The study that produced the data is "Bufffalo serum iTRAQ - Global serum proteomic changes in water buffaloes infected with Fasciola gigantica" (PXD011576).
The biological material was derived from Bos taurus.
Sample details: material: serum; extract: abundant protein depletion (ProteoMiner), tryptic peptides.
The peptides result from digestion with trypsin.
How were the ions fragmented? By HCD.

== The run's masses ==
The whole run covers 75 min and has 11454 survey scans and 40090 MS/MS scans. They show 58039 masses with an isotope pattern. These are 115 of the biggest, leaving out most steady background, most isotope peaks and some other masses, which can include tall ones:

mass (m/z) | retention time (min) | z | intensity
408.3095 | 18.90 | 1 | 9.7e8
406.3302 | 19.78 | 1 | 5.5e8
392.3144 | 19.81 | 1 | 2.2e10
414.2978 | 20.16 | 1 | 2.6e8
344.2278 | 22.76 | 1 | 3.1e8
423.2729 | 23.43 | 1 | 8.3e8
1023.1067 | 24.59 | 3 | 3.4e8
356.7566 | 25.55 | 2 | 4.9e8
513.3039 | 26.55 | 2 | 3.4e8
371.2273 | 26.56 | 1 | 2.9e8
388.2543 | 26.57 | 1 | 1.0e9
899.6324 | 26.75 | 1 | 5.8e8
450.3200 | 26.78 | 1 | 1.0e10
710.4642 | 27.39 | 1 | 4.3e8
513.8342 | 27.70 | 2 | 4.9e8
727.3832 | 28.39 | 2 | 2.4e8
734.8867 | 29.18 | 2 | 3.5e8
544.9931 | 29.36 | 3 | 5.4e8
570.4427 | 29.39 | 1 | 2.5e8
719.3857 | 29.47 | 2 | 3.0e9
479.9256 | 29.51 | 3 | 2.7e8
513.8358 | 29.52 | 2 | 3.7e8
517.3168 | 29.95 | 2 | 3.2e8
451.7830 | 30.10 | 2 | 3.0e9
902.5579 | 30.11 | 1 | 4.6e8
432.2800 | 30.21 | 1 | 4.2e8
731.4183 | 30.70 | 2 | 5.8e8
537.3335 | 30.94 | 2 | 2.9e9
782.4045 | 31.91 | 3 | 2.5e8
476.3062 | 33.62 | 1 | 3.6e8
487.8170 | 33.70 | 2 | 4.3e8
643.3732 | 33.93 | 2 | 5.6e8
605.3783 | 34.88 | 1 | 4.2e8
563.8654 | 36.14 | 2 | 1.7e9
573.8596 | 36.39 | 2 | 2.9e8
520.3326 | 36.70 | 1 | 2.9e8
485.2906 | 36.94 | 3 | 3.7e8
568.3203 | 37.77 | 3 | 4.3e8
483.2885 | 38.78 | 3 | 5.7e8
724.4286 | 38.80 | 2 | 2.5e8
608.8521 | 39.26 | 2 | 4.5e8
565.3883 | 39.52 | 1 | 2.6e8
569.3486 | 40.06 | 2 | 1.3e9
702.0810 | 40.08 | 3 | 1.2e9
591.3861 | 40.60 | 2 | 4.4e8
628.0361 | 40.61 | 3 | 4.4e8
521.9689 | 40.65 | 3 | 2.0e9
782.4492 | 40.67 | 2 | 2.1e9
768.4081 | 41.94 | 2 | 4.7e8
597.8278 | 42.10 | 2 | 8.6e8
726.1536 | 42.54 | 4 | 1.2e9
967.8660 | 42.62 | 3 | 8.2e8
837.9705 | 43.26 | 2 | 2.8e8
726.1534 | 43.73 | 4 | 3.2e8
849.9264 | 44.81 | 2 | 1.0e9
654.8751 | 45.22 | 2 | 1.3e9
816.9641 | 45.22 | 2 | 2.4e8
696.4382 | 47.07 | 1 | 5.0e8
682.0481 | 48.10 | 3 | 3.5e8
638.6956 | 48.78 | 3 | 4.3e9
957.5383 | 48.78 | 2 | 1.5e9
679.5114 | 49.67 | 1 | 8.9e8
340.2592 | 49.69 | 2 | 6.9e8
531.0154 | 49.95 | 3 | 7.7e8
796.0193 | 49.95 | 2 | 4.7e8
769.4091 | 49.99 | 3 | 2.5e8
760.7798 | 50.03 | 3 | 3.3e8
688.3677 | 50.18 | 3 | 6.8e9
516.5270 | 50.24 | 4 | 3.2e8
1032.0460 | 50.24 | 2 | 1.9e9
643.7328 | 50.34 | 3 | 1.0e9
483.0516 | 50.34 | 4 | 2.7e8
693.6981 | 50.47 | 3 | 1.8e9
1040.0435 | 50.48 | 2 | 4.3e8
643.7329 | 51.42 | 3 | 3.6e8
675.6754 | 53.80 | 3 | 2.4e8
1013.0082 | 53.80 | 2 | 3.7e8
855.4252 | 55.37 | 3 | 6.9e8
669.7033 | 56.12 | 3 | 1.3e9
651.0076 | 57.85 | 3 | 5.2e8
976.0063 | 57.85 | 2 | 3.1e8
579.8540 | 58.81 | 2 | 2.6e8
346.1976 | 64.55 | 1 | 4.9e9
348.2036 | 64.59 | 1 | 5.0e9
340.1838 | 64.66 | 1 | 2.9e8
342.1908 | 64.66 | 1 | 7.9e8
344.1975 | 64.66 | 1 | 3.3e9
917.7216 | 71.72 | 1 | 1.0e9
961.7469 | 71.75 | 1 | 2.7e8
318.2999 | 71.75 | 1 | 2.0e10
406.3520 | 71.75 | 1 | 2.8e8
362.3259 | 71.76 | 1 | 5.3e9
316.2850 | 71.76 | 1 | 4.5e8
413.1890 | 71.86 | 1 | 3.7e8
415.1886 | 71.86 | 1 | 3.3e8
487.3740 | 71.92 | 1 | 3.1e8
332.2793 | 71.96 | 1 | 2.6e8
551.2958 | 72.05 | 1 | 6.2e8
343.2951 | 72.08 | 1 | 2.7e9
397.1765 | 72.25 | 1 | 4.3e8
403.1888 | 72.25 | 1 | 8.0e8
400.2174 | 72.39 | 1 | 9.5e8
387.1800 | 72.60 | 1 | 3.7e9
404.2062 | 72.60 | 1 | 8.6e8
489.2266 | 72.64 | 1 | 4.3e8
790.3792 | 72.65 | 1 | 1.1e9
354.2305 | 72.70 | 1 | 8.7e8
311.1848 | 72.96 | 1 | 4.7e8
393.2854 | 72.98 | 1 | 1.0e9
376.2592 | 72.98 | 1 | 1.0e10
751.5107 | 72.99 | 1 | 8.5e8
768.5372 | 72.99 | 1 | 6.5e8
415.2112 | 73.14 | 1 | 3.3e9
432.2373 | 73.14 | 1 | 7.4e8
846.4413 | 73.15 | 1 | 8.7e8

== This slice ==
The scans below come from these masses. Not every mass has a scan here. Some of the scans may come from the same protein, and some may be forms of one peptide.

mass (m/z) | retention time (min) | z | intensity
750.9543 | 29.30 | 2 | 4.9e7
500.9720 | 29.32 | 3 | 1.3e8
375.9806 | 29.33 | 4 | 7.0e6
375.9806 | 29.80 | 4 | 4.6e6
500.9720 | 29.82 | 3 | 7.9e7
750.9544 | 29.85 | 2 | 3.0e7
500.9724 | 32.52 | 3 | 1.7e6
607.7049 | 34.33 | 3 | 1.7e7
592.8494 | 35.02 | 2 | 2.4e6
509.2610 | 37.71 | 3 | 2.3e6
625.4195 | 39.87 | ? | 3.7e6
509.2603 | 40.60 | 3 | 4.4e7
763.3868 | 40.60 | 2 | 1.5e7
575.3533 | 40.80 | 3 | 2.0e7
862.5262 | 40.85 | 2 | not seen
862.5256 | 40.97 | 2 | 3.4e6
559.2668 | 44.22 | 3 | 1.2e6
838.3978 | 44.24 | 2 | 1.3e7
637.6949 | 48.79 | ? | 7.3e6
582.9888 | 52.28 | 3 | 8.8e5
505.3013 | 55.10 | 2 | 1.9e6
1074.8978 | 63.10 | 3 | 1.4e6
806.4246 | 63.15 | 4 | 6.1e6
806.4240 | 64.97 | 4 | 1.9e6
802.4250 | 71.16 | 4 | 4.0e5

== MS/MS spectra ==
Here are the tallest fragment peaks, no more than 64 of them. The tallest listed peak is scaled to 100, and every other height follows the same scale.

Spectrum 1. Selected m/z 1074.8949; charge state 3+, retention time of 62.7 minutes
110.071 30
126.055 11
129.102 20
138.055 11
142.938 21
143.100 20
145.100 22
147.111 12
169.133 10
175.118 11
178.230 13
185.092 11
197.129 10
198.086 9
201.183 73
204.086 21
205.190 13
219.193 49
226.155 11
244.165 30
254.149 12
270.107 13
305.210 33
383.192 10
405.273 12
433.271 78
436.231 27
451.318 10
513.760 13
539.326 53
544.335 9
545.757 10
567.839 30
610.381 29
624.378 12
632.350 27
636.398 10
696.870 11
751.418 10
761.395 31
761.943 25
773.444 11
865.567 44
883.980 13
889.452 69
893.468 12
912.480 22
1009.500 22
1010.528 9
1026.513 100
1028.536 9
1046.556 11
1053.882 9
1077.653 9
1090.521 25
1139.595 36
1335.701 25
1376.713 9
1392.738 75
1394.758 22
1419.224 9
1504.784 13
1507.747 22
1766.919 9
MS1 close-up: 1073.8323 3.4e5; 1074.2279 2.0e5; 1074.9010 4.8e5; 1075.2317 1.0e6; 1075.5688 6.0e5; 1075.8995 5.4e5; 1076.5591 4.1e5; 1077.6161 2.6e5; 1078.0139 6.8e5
Sequences that fit: {"[+304.2054]-QK[+304.2054]PDGIFQEDGPVIHQEM[+15.9949]IGGFR": "98%"}
Peak identities: 175.118 is y1+; 436.231 is y4+; 1090.521 is y9+; 545.757 is y9++; 433.271 is b1+; 865.567 is b2+; 1077.653 is b4+; 539.326 is b4++; 567.839 is b5++; 624.378 is b6++; 761.943 is b8++; 1766.919 is b10+; 883.980 is b10++; 912.480 is b11++; 632.350 is y6-CH4SO+; 761.395 is y7-CH4SO+; 889.452 is y8-CH4SO+; 1026.513 is y9-CH4SO+; 513.760 is y9-CH4SO++; 1139.595 is y10-CH4SO+; 1392.738 is y13-CH4SO+; 405.273 is a1+; 254.149 is int. GPV; 270.107 is int. PDG; 383.192 is int. PDGI; 110.071 is H immonium; 305.210 is tag ion

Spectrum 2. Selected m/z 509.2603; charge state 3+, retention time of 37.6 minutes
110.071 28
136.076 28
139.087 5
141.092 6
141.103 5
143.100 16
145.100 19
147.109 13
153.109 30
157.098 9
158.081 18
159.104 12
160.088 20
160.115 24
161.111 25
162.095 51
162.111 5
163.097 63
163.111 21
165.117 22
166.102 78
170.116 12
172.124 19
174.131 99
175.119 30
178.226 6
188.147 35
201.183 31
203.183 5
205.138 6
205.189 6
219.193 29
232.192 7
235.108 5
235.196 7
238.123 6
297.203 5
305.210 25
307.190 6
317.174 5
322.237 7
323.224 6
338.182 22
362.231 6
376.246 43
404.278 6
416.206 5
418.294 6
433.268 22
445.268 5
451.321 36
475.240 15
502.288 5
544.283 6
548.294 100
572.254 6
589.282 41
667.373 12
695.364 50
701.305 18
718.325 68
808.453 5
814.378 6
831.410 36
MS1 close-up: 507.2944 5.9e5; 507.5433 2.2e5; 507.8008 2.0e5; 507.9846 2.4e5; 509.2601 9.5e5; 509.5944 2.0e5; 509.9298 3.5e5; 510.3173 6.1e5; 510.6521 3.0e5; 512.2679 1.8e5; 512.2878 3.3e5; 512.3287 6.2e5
Sequences that fit: {"[+304.2054]-AGDFLENHYR": "99%"}
Peak identities: 175.119 is y1+; 338.182 is y2+; 475.240 is y3+; 238.123 is y3++; 589.282 is y4+; 718.325 is y5+; 831.410 is y6+; 416.206 is y6++; 376.246 is b1+; 433.268 is b2+; 548.294 is b3+; 695.364 is b4+; 808.453 is b5+; 572.254 is y4-NH3+; 701.305 is y5-NH3+; 814.378 is y6-NH3+; 667.373 is a4+; 110.071 is H immonium; 136.076 is Y immonium; 305.210 is tag ion

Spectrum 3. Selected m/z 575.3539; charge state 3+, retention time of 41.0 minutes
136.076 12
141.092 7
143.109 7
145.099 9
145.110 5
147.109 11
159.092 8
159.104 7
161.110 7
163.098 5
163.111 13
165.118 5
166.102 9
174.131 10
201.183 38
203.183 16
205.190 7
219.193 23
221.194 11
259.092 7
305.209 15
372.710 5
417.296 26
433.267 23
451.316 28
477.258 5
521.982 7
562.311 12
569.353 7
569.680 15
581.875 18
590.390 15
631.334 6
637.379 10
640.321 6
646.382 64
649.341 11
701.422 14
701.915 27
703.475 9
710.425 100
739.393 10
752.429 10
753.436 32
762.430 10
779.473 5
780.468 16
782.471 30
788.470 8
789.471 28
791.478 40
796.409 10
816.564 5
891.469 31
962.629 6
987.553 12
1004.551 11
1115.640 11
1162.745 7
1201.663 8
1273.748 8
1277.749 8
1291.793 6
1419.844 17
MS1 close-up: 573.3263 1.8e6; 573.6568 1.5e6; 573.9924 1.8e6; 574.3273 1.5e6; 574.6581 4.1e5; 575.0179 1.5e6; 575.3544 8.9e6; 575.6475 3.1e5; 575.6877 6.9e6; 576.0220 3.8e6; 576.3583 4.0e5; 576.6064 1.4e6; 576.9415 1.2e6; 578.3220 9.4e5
Sequences that fit: {"[+304.2054]-QESLELIRK[+304.2054]": "99%"}
Peak identities: 451.316 is y1+; 417.296 is y4++; 962.629 is y5+; 1162.745 is y7+; 581.875 is y7++; 1291.793 is y8+; 433.267 is b1+; 562.311 is b2+; 649.341 is b3+; 762.430 is b4+; 891.469 is b5+; 1004.551 is b6+; 1273.748 is b8+; 637.379 is b8++; 590.390 is y2-NH3+; 703.475 is y3-NH3+; 816.564 is y4-NH3+; 631.334 is b3-H2O+; 569.353 is precursor-H2O+++; 569.680 is precursor-NH3+++; 305.209 is tag ion

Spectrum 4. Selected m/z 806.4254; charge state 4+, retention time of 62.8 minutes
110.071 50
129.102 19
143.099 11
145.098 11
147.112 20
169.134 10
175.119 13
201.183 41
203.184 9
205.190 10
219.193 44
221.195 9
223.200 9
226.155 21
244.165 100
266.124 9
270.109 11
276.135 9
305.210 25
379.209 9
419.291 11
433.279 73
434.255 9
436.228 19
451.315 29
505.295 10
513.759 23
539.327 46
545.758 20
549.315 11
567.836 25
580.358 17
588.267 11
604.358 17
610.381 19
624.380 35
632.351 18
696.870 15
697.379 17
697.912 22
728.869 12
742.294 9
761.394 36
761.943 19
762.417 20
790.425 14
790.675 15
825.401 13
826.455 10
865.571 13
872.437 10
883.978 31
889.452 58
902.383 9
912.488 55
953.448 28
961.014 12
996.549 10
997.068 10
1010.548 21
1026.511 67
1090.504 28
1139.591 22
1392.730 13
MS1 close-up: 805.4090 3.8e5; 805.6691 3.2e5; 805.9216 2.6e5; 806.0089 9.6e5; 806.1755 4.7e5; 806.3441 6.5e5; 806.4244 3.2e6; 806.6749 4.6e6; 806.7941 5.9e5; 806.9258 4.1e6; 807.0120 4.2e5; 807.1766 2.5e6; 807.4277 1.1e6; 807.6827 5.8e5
The same neutral mass as scan 1, at another charge and at about the same time. The peaks in common include that scan's b6++, b8++, b10++, b11++, y1+, y4+, y9+ and y9++.
Sequences that fit: {"[+304.2054]-QK[+304.2054]PDGIFQEDGPVIHQEM[+15.9949]IGGFR": "99%"}
Peak identities: 175.119 is y1+; 379.209 is y3+; 436.228 is y4+; 549.315 is y5+; 825.401 is y7+; 953.448 is y8+; 1090.504 is y9+; 545.758 is y9++; 728.869 is y13++; 865.571 is b2+; 539.327 is b4++; 567.836 is b5++; 624.380 is b6++; 697.912 is b7++; 761.943 is b8++; 826.455 is b9++; 883.978 is b10++; 912.488 is b11++; 961.014 is b12++; 1010.548 is b13++; 632.351 is y6-CH4SO+; 761.394 is y7-CH4SO+; 889.452 is y8-CH4SO+; 1026.511 is y9-CH4SO+; 513.759 is y9-CH4SO++; 1139.591 is y10-CH4SO+; 1392.730 is y13-CH4SO+; 696.870 is y13-CH4SO++; 790.425 is precursor-CH4SO++++; 270.109 is int. PDG; 110.071 is H immonium; 305.210 is tag ion; 790.675 is precursor-CH4SO++++ isotope

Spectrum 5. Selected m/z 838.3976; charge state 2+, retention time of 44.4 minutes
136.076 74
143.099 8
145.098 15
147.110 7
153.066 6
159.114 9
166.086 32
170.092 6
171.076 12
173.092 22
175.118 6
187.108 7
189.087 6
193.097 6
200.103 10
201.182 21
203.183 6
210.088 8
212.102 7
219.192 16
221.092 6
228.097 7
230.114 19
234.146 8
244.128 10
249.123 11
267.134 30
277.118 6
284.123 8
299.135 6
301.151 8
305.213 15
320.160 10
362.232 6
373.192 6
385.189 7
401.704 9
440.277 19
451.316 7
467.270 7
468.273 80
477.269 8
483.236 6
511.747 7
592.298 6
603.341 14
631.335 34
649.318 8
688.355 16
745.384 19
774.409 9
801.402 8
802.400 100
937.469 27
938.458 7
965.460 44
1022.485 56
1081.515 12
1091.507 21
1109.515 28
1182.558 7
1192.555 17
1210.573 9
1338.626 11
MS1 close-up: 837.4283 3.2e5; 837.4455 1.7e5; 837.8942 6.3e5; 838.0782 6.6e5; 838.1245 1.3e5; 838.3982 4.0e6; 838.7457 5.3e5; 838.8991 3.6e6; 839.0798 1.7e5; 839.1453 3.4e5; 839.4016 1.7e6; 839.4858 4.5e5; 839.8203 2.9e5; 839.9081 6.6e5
Sequences that fit: {"[+304.2054]-YYGGGYGSTQATF": "99%"}
Peak identities: 166.086 is y1+; 267.134 is y2+; 468.273 is b1+; 631.335 is b2+; 688.355 is b3+; 745.384 is b4+; 802.400 is b5+; 965.460 is b6+; 1022.485 is b7+; 1109.515 is b8+; 1210.573 is b9+; 1338.626 is b10+; 249.123 is y2-H2O+; 320.160 is y3-H2O+; 1091.507 is b8-H2O+; 1192.555 is b9-H2O+; 440.277 is a1+; 603.341 is a2+; 774.409 is a5+; 937.469 is a6+; 1081.515 is a8+; 145.098 is int. AT-CO; 171.076 is int. ST-H2O; 173.092 is int. AT; 189.087 is int. ST; 193.097 is int. YG-CO; 200.103 is int. QA; 212.102 is int. TQ-H2O; 221.092 is int. YG; 230.114 is int. TQ; 301.151 is int. TQA; 136.076 is Y immonium; 305.213 is tag ion

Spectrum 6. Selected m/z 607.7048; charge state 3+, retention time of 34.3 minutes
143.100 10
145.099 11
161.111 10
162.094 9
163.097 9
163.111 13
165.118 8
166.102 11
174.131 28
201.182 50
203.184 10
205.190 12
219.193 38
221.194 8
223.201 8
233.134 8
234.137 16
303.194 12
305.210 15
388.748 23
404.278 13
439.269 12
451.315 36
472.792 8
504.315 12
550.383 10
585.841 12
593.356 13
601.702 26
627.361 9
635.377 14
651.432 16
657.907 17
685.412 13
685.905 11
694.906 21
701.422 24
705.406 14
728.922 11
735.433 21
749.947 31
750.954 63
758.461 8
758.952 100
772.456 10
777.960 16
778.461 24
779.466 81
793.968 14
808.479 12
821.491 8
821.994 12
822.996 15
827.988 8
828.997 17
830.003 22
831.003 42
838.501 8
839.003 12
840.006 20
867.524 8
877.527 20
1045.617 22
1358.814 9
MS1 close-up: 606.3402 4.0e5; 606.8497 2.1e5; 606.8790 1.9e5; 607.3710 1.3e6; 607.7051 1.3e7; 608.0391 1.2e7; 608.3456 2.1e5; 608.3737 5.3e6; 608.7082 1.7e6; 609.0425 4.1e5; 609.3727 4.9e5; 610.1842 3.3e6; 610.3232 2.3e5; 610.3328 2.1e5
Sequences that fit: no peptide assigned

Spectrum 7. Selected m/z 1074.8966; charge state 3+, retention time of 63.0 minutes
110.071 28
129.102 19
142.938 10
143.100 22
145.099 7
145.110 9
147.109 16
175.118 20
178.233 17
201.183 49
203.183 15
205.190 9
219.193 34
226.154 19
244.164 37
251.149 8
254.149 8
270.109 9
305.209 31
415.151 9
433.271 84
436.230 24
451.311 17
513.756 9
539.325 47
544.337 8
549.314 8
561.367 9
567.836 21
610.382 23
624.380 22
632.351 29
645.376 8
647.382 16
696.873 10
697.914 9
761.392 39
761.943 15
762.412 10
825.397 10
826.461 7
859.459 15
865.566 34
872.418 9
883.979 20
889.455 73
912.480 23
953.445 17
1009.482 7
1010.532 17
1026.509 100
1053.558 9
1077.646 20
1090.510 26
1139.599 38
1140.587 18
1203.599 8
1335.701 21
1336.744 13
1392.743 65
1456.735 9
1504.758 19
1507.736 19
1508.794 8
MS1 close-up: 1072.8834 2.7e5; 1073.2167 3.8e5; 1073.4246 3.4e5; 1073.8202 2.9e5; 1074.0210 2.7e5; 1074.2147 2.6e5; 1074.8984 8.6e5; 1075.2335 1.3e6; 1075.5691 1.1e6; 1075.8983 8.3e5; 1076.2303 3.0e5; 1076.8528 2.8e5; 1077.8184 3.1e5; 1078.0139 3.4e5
Same neutral mass as scan 4, in a different charge state and at about the same time. Shared peaks include scan 4's b11++, b13++, y1+, y4+, y5+, y7+, y8+ and y9+.
Sequences that fit: {"[+304.2054]-QK[+304.2054]PDGIFQEDGPVIHQEM[+15.9949]IGGFR": "99%"}
Peak identities: 175.118 is y1+; 436.230 is y4+; 549.314 is y5+; 825.397 is y7+; 953.445 is y8+; 1090.510 is y9+; 1203.599 is y10+; 1456.735 is y13+; 433.271 is b1+; 865.566 is b2+; 1077.646 is b4+; 539.325 is b4++; 567.836 is b5++; 624.380 is b6++; 697.914 is b7++; 761.943 is b8++; 826.461 is b9++; 883.979 is b10++; 912.480 is b11++; 1010.532 is b13++; 632.351 is y6-CH4SO+; 761.392 is y7-CH4SO+; 889.455 is y8-CH4SO+; 1026.509 is y9-CH4SO+; 1139.599 is y10-CH4SO+; 1392.743 is y13-CH4SO+; 1053.558 is precursor-CH4SO+++; 254.149 is int. GPV; 270.109 is int. PDG; 110.071 is H immonium; 305.209 is tag ion

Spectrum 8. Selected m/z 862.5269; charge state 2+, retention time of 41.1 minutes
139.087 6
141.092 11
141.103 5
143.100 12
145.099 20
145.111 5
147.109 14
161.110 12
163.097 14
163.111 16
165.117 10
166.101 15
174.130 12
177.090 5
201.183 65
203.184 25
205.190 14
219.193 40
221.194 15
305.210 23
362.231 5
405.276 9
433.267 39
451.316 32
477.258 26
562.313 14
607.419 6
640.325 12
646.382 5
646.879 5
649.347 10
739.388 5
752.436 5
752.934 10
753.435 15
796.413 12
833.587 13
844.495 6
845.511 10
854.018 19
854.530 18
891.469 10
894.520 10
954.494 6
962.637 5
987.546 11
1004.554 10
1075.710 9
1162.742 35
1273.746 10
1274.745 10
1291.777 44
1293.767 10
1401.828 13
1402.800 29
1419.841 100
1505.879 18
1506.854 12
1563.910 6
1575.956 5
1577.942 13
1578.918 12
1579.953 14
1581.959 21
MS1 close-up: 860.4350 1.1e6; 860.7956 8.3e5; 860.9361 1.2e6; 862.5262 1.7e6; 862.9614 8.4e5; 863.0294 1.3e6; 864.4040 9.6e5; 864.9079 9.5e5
The same neutral mass as scan 3, at another charge and at about the same time. Recurring here: that scan's b3+, b5+, b6+, b8+, y1+, y5+, y7+ and y8+.
Sequences that fit: {"[+304.2054]-QESLELIRK[+304.2054]": "99%"}
Peak identities: 451.316 is y1+; 607.419 is y2+; 833.587 is y4+; 962.637 is y5+; 1075.710 is y6+; 1162.742 is y7+; 1291.777 is y8+; 433.267 is b1+; 562.313 is b2+; 649.347 is b3+; 891.469 is b5+; 1004.554 is b6+; 1273.746 is b8+; 1274.745 is y8-NH3+; 405.276 is a1+; 854.018 is precursor-NH3++; 305.210 is tag ion

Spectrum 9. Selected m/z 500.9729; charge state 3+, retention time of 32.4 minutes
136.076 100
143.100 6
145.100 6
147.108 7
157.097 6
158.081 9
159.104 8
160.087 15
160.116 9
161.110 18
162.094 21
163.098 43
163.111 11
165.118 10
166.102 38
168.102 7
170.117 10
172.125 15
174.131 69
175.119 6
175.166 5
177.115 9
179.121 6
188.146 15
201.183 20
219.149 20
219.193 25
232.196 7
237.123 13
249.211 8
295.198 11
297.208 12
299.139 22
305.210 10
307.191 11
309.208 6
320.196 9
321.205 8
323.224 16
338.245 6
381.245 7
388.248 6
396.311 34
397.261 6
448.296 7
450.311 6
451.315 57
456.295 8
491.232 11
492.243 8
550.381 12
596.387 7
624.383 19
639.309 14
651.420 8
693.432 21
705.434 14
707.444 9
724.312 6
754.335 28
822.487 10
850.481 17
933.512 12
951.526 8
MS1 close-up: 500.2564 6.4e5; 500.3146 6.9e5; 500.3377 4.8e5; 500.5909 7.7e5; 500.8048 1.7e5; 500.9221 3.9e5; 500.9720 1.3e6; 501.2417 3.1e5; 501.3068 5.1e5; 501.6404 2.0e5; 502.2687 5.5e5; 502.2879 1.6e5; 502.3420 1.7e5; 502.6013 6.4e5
Sequences that fit: {"VSIRPAPETVK[+304.2054]": "70%"}
Peak identities: 451.315 is y1+; 550.381 is y2+; 456.295 is b4+; 624.383 is b6+; 850.481 is b8+; 951.526 is b9+; 933.512 is b9-H2O+; 596.387 is a6+; 822.487 is a8+

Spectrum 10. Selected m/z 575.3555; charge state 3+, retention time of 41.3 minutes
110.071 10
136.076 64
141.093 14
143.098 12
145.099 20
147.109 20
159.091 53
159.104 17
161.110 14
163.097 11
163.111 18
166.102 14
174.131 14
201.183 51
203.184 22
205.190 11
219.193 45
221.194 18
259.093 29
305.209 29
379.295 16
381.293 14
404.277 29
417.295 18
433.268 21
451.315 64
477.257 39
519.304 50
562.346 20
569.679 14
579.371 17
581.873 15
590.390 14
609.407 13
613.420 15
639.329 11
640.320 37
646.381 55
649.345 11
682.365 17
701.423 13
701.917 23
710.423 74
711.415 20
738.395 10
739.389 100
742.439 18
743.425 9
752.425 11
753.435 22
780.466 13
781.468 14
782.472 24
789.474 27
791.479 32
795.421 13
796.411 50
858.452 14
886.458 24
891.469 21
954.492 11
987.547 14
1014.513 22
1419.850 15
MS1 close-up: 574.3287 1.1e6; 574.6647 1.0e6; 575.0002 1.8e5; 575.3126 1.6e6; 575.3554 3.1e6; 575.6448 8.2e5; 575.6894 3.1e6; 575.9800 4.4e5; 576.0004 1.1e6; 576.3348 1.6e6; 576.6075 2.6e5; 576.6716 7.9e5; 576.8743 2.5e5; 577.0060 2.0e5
Same precursor as scan 3 and at about the same time. Recurring here: that scan's b1+, b3+, b5+, y1+, y4++ and y7++.
Sequences that fit: {"[+304.2054]-QESLELIRK[+304.2054]": "90%"}
Peak identities: 451.315 is y1+; 417.295 is y4++; 581.873 is y7++; 433.268 is b1+; 649.345 is b3+; 891.469 is b5+; 590.390 is y2-NH3+; 569.679 is precursor-NH3+++; 305.209 is tag ion

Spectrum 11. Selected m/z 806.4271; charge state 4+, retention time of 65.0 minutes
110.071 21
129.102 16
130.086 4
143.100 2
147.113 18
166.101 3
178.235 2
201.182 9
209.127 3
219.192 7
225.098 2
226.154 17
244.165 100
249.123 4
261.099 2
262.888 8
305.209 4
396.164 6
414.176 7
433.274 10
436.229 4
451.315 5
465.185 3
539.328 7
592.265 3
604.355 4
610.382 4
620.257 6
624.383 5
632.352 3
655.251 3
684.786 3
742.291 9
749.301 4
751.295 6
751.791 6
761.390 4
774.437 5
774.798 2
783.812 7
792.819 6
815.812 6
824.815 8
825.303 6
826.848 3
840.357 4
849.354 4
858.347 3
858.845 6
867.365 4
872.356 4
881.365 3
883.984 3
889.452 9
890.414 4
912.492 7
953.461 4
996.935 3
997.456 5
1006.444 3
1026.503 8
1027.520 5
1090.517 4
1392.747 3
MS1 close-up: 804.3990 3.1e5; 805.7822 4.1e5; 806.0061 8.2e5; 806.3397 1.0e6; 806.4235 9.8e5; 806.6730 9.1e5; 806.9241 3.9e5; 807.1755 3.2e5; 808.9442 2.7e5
The same precursor as scan 4, but 2 min later. The peaks in common include scan 4's b4++, b6++, b10++, b11++, y4+, y8+ and y9+.
Sequences that fit: {"[+304.2054]-QK[+304.2054]PDGIFQEDGPVIHQEM[+15.9949]IGGFR": "90%"}
Peak identities: 436.229 is y4+; 953.461 is y8+; 1090.517 is y9+; 433.274 is b1+; 539.328 is b4++; 624.383 is b6++; 883.984 is b10++; 912.492 is b11++; 632.352 is y6-CH4SO+; 889.452 is y8-CH4SO+; 1392.747 is y13-CH4SO+; 110.071 is H immonium

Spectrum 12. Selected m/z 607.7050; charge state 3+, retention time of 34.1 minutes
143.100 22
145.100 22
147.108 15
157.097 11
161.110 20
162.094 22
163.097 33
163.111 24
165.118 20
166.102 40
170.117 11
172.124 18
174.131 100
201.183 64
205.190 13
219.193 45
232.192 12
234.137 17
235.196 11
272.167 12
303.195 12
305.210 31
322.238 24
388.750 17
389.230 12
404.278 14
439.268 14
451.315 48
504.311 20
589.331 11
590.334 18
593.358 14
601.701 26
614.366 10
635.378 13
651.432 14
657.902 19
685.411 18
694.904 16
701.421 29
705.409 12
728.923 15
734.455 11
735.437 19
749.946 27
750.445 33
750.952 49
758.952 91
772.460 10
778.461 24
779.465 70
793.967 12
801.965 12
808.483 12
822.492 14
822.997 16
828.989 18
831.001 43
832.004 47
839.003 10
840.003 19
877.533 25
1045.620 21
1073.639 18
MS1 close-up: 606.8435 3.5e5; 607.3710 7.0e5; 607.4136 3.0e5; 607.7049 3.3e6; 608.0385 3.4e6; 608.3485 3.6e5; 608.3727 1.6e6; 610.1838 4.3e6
Sequences that fit: no peptide assigned

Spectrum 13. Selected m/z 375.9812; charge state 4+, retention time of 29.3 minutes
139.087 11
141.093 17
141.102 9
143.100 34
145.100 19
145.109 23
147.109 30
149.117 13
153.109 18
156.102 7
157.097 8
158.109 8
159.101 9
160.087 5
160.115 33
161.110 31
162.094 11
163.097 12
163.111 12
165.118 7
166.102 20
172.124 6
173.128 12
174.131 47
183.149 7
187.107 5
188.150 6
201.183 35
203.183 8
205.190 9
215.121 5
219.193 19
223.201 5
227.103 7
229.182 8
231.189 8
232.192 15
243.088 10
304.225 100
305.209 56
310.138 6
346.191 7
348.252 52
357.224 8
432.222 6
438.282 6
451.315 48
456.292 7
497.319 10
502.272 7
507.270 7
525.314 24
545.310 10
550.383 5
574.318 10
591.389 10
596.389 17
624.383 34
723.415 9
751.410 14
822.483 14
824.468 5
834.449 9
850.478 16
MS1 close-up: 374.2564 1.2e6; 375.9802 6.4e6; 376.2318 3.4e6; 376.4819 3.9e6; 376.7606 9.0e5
Sequences that fit: {"VSIRPAPETVK[+304.2054]": "85%"}
Peak identities: 451.315 is y1+; 550.383 is y2+; 187.107 is b2+; 456.292 is b4+; 624.383 is b6+; 850.478 is b8+; 438.282 is b4-H2O+; 596.389 is a6+; 822.483 is a8+; 305.209 is tag ion

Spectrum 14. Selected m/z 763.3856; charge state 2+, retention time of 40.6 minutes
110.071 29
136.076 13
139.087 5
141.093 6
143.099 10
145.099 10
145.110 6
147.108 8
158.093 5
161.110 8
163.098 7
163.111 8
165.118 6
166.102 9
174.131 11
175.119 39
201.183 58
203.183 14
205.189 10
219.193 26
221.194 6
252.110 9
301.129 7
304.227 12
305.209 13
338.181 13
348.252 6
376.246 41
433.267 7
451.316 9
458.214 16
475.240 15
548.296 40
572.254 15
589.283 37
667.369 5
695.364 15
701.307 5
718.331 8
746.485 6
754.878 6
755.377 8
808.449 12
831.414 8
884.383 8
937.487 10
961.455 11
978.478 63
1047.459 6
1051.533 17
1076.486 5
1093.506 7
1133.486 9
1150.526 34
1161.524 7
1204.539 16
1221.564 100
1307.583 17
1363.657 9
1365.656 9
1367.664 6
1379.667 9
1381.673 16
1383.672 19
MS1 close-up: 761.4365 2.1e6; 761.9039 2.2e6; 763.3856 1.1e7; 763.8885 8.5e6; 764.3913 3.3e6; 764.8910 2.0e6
Same neutral mass as scan 2, at another charge, but 3 min later. Recurring here: scan 2's b4+, b5+, y1+, y2+, y3+, y4+, y5+ and y6+.
Sequences that fit: {"[+304.2054]-AGDFLENHYR": "99%"}
Peak identities: 175.119 is y1+; 338.181 is y2+; 475.240 is y3+; 589.283 is y4+; 718.331 is y5+; 831.414 is y6+; 978.478 is y7+; 1093.506 is y8+; 1150.526 is y9+; 376.246 is b1+; 433.267 is b2+; 548.296 is b3+; 695.364 is b4+; 808.449 is b5+; 937.487 is b6+; 1051.533 is b7+; 158.093 is y1-NH3+; 458.214 is y3-NH3+; 572.254 is y4-NH3+; 701.307 is y5-NH3+; 961.455 is y7-NH3+; 1076.486 is y8-NH3+; 1133.486 is y9-NH3+; 348.252 is a1+; 667.369 is a4+; 754.878 is precursor-NH3++; 252.110 is int. NH; 301.129 is int. HY; 110.071 is H immonium; 136.076 is Y immonium; 755.377 is precursor-NH3++ isotope

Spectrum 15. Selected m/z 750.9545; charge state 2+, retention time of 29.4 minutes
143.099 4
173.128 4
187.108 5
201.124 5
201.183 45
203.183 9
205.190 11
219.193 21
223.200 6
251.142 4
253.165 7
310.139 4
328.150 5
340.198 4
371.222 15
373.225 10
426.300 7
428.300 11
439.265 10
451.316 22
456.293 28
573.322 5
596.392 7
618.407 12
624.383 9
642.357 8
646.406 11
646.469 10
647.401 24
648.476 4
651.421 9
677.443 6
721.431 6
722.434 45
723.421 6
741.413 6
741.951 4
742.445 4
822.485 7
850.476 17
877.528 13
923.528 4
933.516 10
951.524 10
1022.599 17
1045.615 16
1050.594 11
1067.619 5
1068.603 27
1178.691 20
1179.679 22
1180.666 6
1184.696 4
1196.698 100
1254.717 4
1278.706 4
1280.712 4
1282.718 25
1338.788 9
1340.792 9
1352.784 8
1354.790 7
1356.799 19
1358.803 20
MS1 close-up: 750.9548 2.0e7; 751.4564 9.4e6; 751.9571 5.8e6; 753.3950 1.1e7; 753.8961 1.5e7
Same neutral mass as scan 13, in a different charge state and at about the same time. The peaks in common include scan 13's b2+, b4+, b6+, b8+ and y1+.
Sequences that fit: {"VSIRPAPETVK[+304.2054]": "99%"}
Peak identities: 451.316 is y1+; 877.528 is y5+; 439.265 is y5++; 1045.615 is y7+; 187.108 is b2+; 456.293 is b4+; 624.383 is b6+; 721.431 is b7+; 850.476 is b8+; 951.524 is b9+; 1050.594 is b10+; 1184.696 is y8-NH3+; 933.516 is b9-H2O+; 428.300 is a4+; 822.485 is a8+; 923.528 is a9+; 1022.599 is a10+; 741.951 is precursor-H2O++; 742.445 is precursor-NH3++; 310.139 is int. PET-H2O; 328.150 is int. PET

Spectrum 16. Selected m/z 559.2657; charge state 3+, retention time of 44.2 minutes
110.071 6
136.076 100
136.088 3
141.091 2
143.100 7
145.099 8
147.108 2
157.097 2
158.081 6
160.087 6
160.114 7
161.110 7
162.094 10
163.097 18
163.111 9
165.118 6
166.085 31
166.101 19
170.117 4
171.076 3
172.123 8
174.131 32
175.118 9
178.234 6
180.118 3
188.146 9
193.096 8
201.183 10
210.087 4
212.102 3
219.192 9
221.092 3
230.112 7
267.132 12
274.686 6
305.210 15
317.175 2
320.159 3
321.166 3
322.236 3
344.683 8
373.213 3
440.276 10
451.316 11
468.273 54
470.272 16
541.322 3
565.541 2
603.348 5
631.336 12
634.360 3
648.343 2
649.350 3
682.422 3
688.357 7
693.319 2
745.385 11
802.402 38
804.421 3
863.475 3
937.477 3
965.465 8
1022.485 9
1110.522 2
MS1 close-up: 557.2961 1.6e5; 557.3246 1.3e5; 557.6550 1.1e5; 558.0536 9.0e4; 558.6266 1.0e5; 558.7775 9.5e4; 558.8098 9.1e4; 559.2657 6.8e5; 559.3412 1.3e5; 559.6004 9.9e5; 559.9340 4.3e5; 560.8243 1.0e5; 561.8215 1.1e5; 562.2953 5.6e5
Same neutral mass as scan 5, at another charge and at about the same time. Recurring here: scan 5's b2+, b3+, b4+, b5+, b6+, b7+, y1+ and y2+.
Sequences that fit: {"[+304.2054]-YYGGGYGSTQATF": "99%"}
Peak identities: 166.085 is y1+; 267.132 is y2+; 468.273 is b1+; 631.336 is b2+; 688.357 is b3+; 745.385 is b4+; 802.402 is b5+; 965.465 is b6+; 1022.485 is b7+; 320.159 is y3-H2O+; 693.319 is y7-H2O+; 440.276 is a1+; 603.348 is a2+; 193.096 is int. YG-CO; 212.102 is int. TQ-H2O; 221.092 is int. YG; 230.112 is int. TQ; 136.076 is Y immonium; 305.210 is tag ion

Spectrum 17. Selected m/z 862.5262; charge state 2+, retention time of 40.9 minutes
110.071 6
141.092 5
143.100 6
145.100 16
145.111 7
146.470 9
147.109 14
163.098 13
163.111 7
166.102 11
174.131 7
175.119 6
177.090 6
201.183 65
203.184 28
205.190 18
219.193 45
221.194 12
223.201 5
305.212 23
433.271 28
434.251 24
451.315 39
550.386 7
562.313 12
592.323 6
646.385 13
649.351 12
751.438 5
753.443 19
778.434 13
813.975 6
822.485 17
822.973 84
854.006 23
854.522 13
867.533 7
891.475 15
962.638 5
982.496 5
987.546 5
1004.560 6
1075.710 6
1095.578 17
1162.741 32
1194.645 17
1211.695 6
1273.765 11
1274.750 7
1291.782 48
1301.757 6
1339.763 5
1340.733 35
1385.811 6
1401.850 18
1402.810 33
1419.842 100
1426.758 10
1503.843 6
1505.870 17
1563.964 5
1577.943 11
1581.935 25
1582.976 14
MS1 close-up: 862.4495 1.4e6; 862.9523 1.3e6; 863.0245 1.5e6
The same precursor as scan 8 and at about the same time. The peaks in common include that scan's b5+, b6+, b8+, y1+, y5+, y6+, y7+ and y8+.
Sequences that fit: {"[+304.2054]-QESLELIRK[+304.2054]": "99%"}
Peak identities: 451.315 is y1+; 962.638 is y5+; 1075.710 is y6+; 1162.741 is y7+; 1291.782 is y8+; 646.385 is y8++; 433.271 is b1+; 562.313 is b2+; 649.351 is b3+; 891.475 is b5+; 1004.560 is b6+; 1273.765 is b8+; 1274.750 is y8-NH3+; 987.546 is b6-NH3+; 854.006 is precursor-NH3++; 305.212 is tag ion

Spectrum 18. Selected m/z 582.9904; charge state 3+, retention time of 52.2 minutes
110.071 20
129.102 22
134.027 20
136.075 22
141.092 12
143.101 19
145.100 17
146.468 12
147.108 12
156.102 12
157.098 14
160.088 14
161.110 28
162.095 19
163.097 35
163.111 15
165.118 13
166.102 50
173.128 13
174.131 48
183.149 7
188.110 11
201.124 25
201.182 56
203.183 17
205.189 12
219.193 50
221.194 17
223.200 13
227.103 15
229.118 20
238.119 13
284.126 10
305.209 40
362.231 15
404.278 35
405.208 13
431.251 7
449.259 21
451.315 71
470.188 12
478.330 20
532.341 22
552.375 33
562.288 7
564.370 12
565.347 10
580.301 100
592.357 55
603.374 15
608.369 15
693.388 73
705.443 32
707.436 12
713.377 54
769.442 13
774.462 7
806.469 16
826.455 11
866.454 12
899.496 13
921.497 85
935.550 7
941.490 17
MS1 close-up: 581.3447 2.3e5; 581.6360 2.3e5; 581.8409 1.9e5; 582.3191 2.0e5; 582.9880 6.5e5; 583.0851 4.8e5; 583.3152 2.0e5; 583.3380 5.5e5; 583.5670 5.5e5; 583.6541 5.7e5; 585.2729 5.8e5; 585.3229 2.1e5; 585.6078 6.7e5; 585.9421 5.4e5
Sequences that fit: {"[+304.2054]-GSMILDIC[+58.0055]TK[+304.2054]": "90%"}
Peak identities: 451.315 is y1+; 713.377 is y3+; 826.455 is y4+; 941.490 is y5+; 362.231 is b1+; 449.259 is b2+; 580.301 is b3+; 693.388 is b4+; 806.469 is b5+; 921.497 is b6+; 431.251 is b2-H2O+; 562.288 is b3-H2O+; 305.209 is tag ion

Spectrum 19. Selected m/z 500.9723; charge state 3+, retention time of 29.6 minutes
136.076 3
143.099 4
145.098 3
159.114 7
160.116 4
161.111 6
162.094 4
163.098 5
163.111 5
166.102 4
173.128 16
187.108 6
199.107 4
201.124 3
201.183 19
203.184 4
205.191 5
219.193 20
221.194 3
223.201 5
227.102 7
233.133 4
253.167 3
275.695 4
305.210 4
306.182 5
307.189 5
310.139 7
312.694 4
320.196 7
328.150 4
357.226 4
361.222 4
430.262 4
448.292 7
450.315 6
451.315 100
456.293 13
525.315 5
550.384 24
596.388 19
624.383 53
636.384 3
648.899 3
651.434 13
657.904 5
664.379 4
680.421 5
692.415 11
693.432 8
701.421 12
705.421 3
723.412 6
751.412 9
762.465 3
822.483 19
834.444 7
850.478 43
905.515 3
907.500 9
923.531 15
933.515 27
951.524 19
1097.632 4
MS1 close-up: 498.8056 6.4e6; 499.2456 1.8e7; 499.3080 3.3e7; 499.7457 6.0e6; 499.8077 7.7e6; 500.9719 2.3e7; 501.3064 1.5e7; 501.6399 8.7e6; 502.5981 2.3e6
Same neutral mass as scan 13, at another charge and at about the same time. The peaks in common include that scan's b2+, b4+, b6+, b8+, y1+ and y2+.
Sequences that fit: {"VSIRPAPETVK[+304.2054]": "99%"}
Peak identities: 451.315 is y1+; 550.384 is y2+; 275.695 is y2++; 651.434 is y3+; 657.904 is y9++; 701.421 is y10++; 187.108 is b2+; 456.293 is b4+; 624.383 is b6+; 312.694 is b6++; 361.222 is b7++; 850.478 is b8+; 951.524 is b9+; 762.465 is y4-H2O+; 430.262 is y5-H2O++; 648.899 is y9-H2O++; 692.415 is y10-H2O++; 933.515 is b9-H2O+; 159.114 is a2+; 596.388 is a6+; 822.483 is a8+; 923.531 is a9+; 173.128 is int. SI-CO; 199.107 is int. PE-CO; 201.124 is int. SI; 227.102 is int. PE; 310.139 is int. PET-H2O; 328.150 is int. PET; 357.226 is int. SIR; 305.210 is tag ion

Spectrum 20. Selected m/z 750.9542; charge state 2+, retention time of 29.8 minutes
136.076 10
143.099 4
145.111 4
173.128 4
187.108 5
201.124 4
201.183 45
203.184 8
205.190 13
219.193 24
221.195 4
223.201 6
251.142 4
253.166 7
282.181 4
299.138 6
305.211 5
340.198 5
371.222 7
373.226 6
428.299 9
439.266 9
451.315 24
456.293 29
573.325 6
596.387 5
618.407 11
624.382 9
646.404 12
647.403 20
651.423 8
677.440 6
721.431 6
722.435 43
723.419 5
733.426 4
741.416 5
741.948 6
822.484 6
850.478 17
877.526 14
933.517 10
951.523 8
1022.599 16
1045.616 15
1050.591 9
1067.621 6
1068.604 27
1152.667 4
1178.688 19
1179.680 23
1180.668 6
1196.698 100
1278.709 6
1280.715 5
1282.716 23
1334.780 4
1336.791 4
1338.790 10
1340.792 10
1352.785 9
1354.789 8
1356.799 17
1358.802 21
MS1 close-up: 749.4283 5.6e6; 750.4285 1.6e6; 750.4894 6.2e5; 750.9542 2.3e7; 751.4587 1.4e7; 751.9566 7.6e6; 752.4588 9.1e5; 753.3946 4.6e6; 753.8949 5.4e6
The same precursor as scan 15 and at about the same time. The peaks in common include that scan's b7+, b8+, b9+, b10+, y1+, y5+, y5++ and y7+.
Sequences that fit: {"VSIRPAPETVK[+304.2054]": "99%"}
Peak identities: 451.315 is y1+; 651.423 is y3+; 877.526 is y5+; 439.266 is y5++; 1045.616 is y7+; 187.108 is b2+; 456.293 is b4+; 624.382 is b6+; 721.431 is b7+; 850.478 is b8+; 951.523 is b9+; 1050.591 is b10+; 282.181 is b3-H2O+; 933.517 is b9-H2O+; 428.299 is a4+; 596.387 is a6+; 822.484 is a8+; 1022.599 is a10+; 741.948 is precursor-H2O++; 305.211 is tag ion

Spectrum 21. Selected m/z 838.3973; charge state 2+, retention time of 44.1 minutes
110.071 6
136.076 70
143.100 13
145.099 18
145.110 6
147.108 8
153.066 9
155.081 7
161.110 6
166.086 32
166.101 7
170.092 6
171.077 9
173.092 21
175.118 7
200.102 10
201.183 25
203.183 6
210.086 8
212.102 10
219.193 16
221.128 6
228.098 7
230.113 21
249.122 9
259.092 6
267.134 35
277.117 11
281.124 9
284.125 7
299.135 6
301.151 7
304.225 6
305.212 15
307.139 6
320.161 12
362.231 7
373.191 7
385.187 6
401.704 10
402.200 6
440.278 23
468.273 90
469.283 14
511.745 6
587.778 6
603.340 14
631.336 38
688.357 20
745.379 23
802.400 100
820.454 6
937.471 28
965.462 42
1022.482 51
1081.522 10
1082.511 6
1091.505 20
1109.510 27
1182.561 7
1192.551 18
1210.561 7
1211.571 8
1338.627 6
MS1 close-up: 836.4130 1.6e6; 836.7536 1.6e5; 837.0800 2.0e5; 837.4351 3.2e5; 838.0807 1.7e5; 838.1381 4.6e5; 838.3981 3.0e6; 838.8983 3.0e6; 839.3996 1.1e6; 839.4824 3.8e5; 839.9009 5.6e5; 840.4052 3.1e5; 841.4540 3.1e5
The same precursor as scan 5 and at about the same time. The peaks in common include scan 5's b5+, b6+, b7+, b8+, b9+, b10+, y1+ and y2+.
Sequences that fit: {"[+304.2054]-YYGGGYGSTQATF": "99%"}
Peak identities: 166.086 is y1+; 267.134 is y2+; 468.273 is b1+; 631.336 is b2+; 688.357 is b3+; 745.379 is b4+; 802.400 is b5+; 965.462 is b6+; 1022.482 is b7+; 1109.510 is b8+; 1210.561 is b9+; 1338.627 is b10+; 249.122 is y2-H2O+; 320.161 is y3-H2O+; 1091.505 is b8-H2O+; 1192.551 is b9-H2O+; 440.278 is a1+; 603.340 is a2+; 937.471 is a6+; 1081.522 is a8+; 1182.561 is a9+; 155.081 is int. AT-H2O; 173.092 is int. AT; 200.102 is int. QA; 212.102 is int. TQ-H2O; 230.113 is int. TQ; 301.151 is int. TQA; 136.076 is Y immonium; 305.212 is tag ion; 1211.571 is b9+ isotope

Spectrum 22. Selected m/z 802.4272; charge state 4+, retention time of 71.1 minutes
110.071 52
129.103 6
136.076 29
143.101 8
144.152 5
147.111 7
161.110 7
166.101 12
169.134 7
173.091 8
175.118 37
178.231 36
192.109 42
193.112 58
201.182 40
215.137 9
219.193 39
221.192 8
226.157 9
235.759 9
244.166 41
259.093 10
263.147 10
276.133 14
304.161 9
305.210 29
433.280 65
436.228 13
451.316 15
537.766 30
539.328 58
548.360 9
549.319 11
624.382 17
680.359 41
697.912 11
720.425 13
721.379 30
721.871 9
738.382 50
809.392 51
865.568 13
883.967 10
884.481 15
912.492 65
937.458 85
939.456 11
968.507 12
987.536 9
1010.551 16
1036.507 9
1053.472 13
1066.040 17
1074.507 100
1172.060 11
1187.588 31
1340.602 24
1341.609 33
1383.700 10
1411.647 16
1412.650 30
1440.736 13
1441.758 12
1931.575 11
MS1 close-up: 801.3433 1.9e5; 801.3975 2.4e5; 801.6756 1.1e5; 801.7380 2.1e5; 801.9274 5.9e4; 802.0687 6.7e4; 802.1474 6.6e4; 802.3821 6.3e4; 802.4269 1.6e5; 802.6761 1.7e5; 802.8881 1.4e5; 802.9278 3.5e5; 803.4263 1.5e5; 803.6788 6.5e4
Relative to scan 1, this peptide measures about 15.98 Da lighter. The peaks in common include scan 1's b1+, b2+, b4++, b6++, b10++, b11++, y1+ and y4+. Shifted by that mass, divided by the ion's charge: that scan's y9++ to 537.766.
Sequences that fit: {"[+304.2054]-QK[+304.2054]PDGIFQEDGPVIHQEMIGGFR": "99%"}
Peak identities: 175.118 is y1+; 436.228 is y4+; 549.319 is y5+; 680.359 is y6+; 809.392 is y7+; 937.458 is y8+; 1074.507 is y9+; 537.766 is y9++; 1187.588 is y10+; 1383.700 is y12+; 1440.736 is y13+; 433.280 is b1+; 865.568 is b2+; 539.328 is b4++; 624.382 is b6++; 697.912 is b7++; 883.967 is b10++; 912.492 is b11++; 1010.551 is b13++; 276.133 is int. FQ; 110.071 is H immonium; 305.210 is tag ion

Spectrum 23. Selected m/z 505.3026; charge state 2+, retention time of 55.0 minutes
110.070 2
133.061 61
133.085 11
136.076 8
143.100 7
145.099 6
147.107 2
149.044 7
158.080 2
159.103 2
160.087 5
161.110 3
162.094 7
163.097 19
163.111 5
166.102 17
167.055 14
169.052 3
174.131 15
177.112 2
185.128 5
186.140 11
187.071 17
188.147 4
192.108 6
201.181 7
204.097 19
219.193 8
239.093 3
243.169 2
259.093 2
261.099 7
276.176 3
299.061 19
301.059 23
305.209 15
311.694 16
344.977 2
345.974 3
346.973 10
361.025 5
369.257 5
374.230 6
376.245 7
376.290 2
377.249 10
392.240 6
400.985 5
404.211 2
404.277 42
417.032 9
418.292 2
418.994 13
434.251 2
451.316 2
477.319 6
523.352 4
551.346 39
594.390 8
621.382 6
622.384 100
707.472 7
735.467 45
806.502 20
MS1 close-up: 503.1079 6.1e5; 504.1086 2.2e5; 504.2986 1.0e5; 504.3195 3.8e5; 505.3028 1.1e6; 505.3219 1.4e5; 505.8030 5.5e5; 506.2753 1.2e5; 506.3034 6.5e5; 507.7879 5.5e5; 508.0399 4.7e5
Sequences that fit: {"[+304.2054]-VFALAAN": "98%"}
Peak identities: 133.061 is y1+; 204.097 is y2+; 404.277 is b1+; 551.346 is b2+; 622.384 is b3+; 735.467 is b4+; 806.502 is b5+; 187.071 is y2-NH3+; 376.290 is a1+; 523.352 is a2+; 594.390 is a3+; 707.472 is a4+; 185.128 is int. AL; 305.209 is tag ion

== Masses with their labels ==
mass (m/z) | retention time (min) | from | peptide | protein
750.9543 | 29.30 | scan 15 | VSIRPAPETVK[+304.2054] | C3
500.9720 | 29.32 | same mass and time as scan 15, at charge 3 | VSIRPAPETVK[+304.2054] | C3
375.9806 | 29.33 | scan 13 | VSIRPAPETVK[+304.2054] | C3
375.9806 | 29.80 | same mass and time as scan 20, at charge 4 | VSIRPAPETVK[+304.2054] | C3
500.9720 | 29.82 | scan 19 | VSIRPAPETVK[+304.2054] | C3
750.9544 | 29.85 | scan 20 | VSIRPAPETVK[+304.2054] | C3
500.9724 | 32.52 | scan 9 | VSIRPAPETVK[+304.2054] (uncertain) | C3, if the peptide is right
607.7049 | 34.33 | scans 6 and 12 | no label | -
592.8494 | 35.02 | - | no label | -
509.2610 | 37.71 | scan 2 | [+304.2054]-AGDFLENHYR | C3
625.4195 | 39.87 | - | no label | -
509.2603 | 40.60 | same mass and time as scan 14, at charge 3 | [+304.2054]-AGDFLENHYR | C3
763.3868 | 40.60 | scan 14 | [+304.2054]-AGDFLENHYR | C3
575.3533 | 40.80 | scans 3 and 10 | [+304.2054]-QESLELIRK[+304.2054] | C3
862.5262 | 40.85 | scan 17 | [+304.2054]-QESLELIRK[+304.2054] | C3
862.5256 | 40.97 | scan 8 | [+304.2054]-QESLELIRK[+304.2054] | C3
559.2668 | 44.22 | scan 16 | [+304.2054]-YYGGGYGSTQATF | C3
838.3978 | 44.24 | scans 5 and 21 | [+304.2054]-YYGGGYGSTQATF | C3
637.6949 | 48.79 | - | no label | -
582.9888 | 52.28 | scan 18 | [+304.2054]-GSMILDIC[+58.0055]TK[+304.2054] | C3
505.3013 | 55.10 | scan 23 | [+304.2054]-VFALAAN | C3
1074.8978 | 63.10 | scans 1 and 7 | [+304.2054]-QK[+304.2054]PDGIFQEDGPVIHQEM[+15.9949]IGGFR | C3
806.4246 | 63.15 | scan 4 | [+304.2054]-QK[+304.2054]PDGIFQEDGPVIHQEM[+15.9949]IGGFR | C3
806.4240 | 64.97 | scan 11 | [+304.2054]-QK[+304.2054]PDGIFQEDGPVIHQEM[+15.9949]IGGFR | C3
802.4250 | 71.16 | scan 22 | [+304.2054]-QK[+304.2054]PDGIFQEDGPVIHQEMIGGFR | C3

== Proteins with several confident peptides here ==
- Scans 1, 2, 3, 4, 5, 7, 8, 10, 11, 13, 14, 15, 16, 17, 18, 19, 20, 21, 22 and 23: 7 peptides of Complement C3 (C3, Q2UVX4, Bos taurus). These scans cover residues 1042-1050, 1084-1090, 1111-1133, 1171-1180, 1260-1272, 1364-1374 and 1381-1390 of its 1661 residues. Scan 9 may belong here too.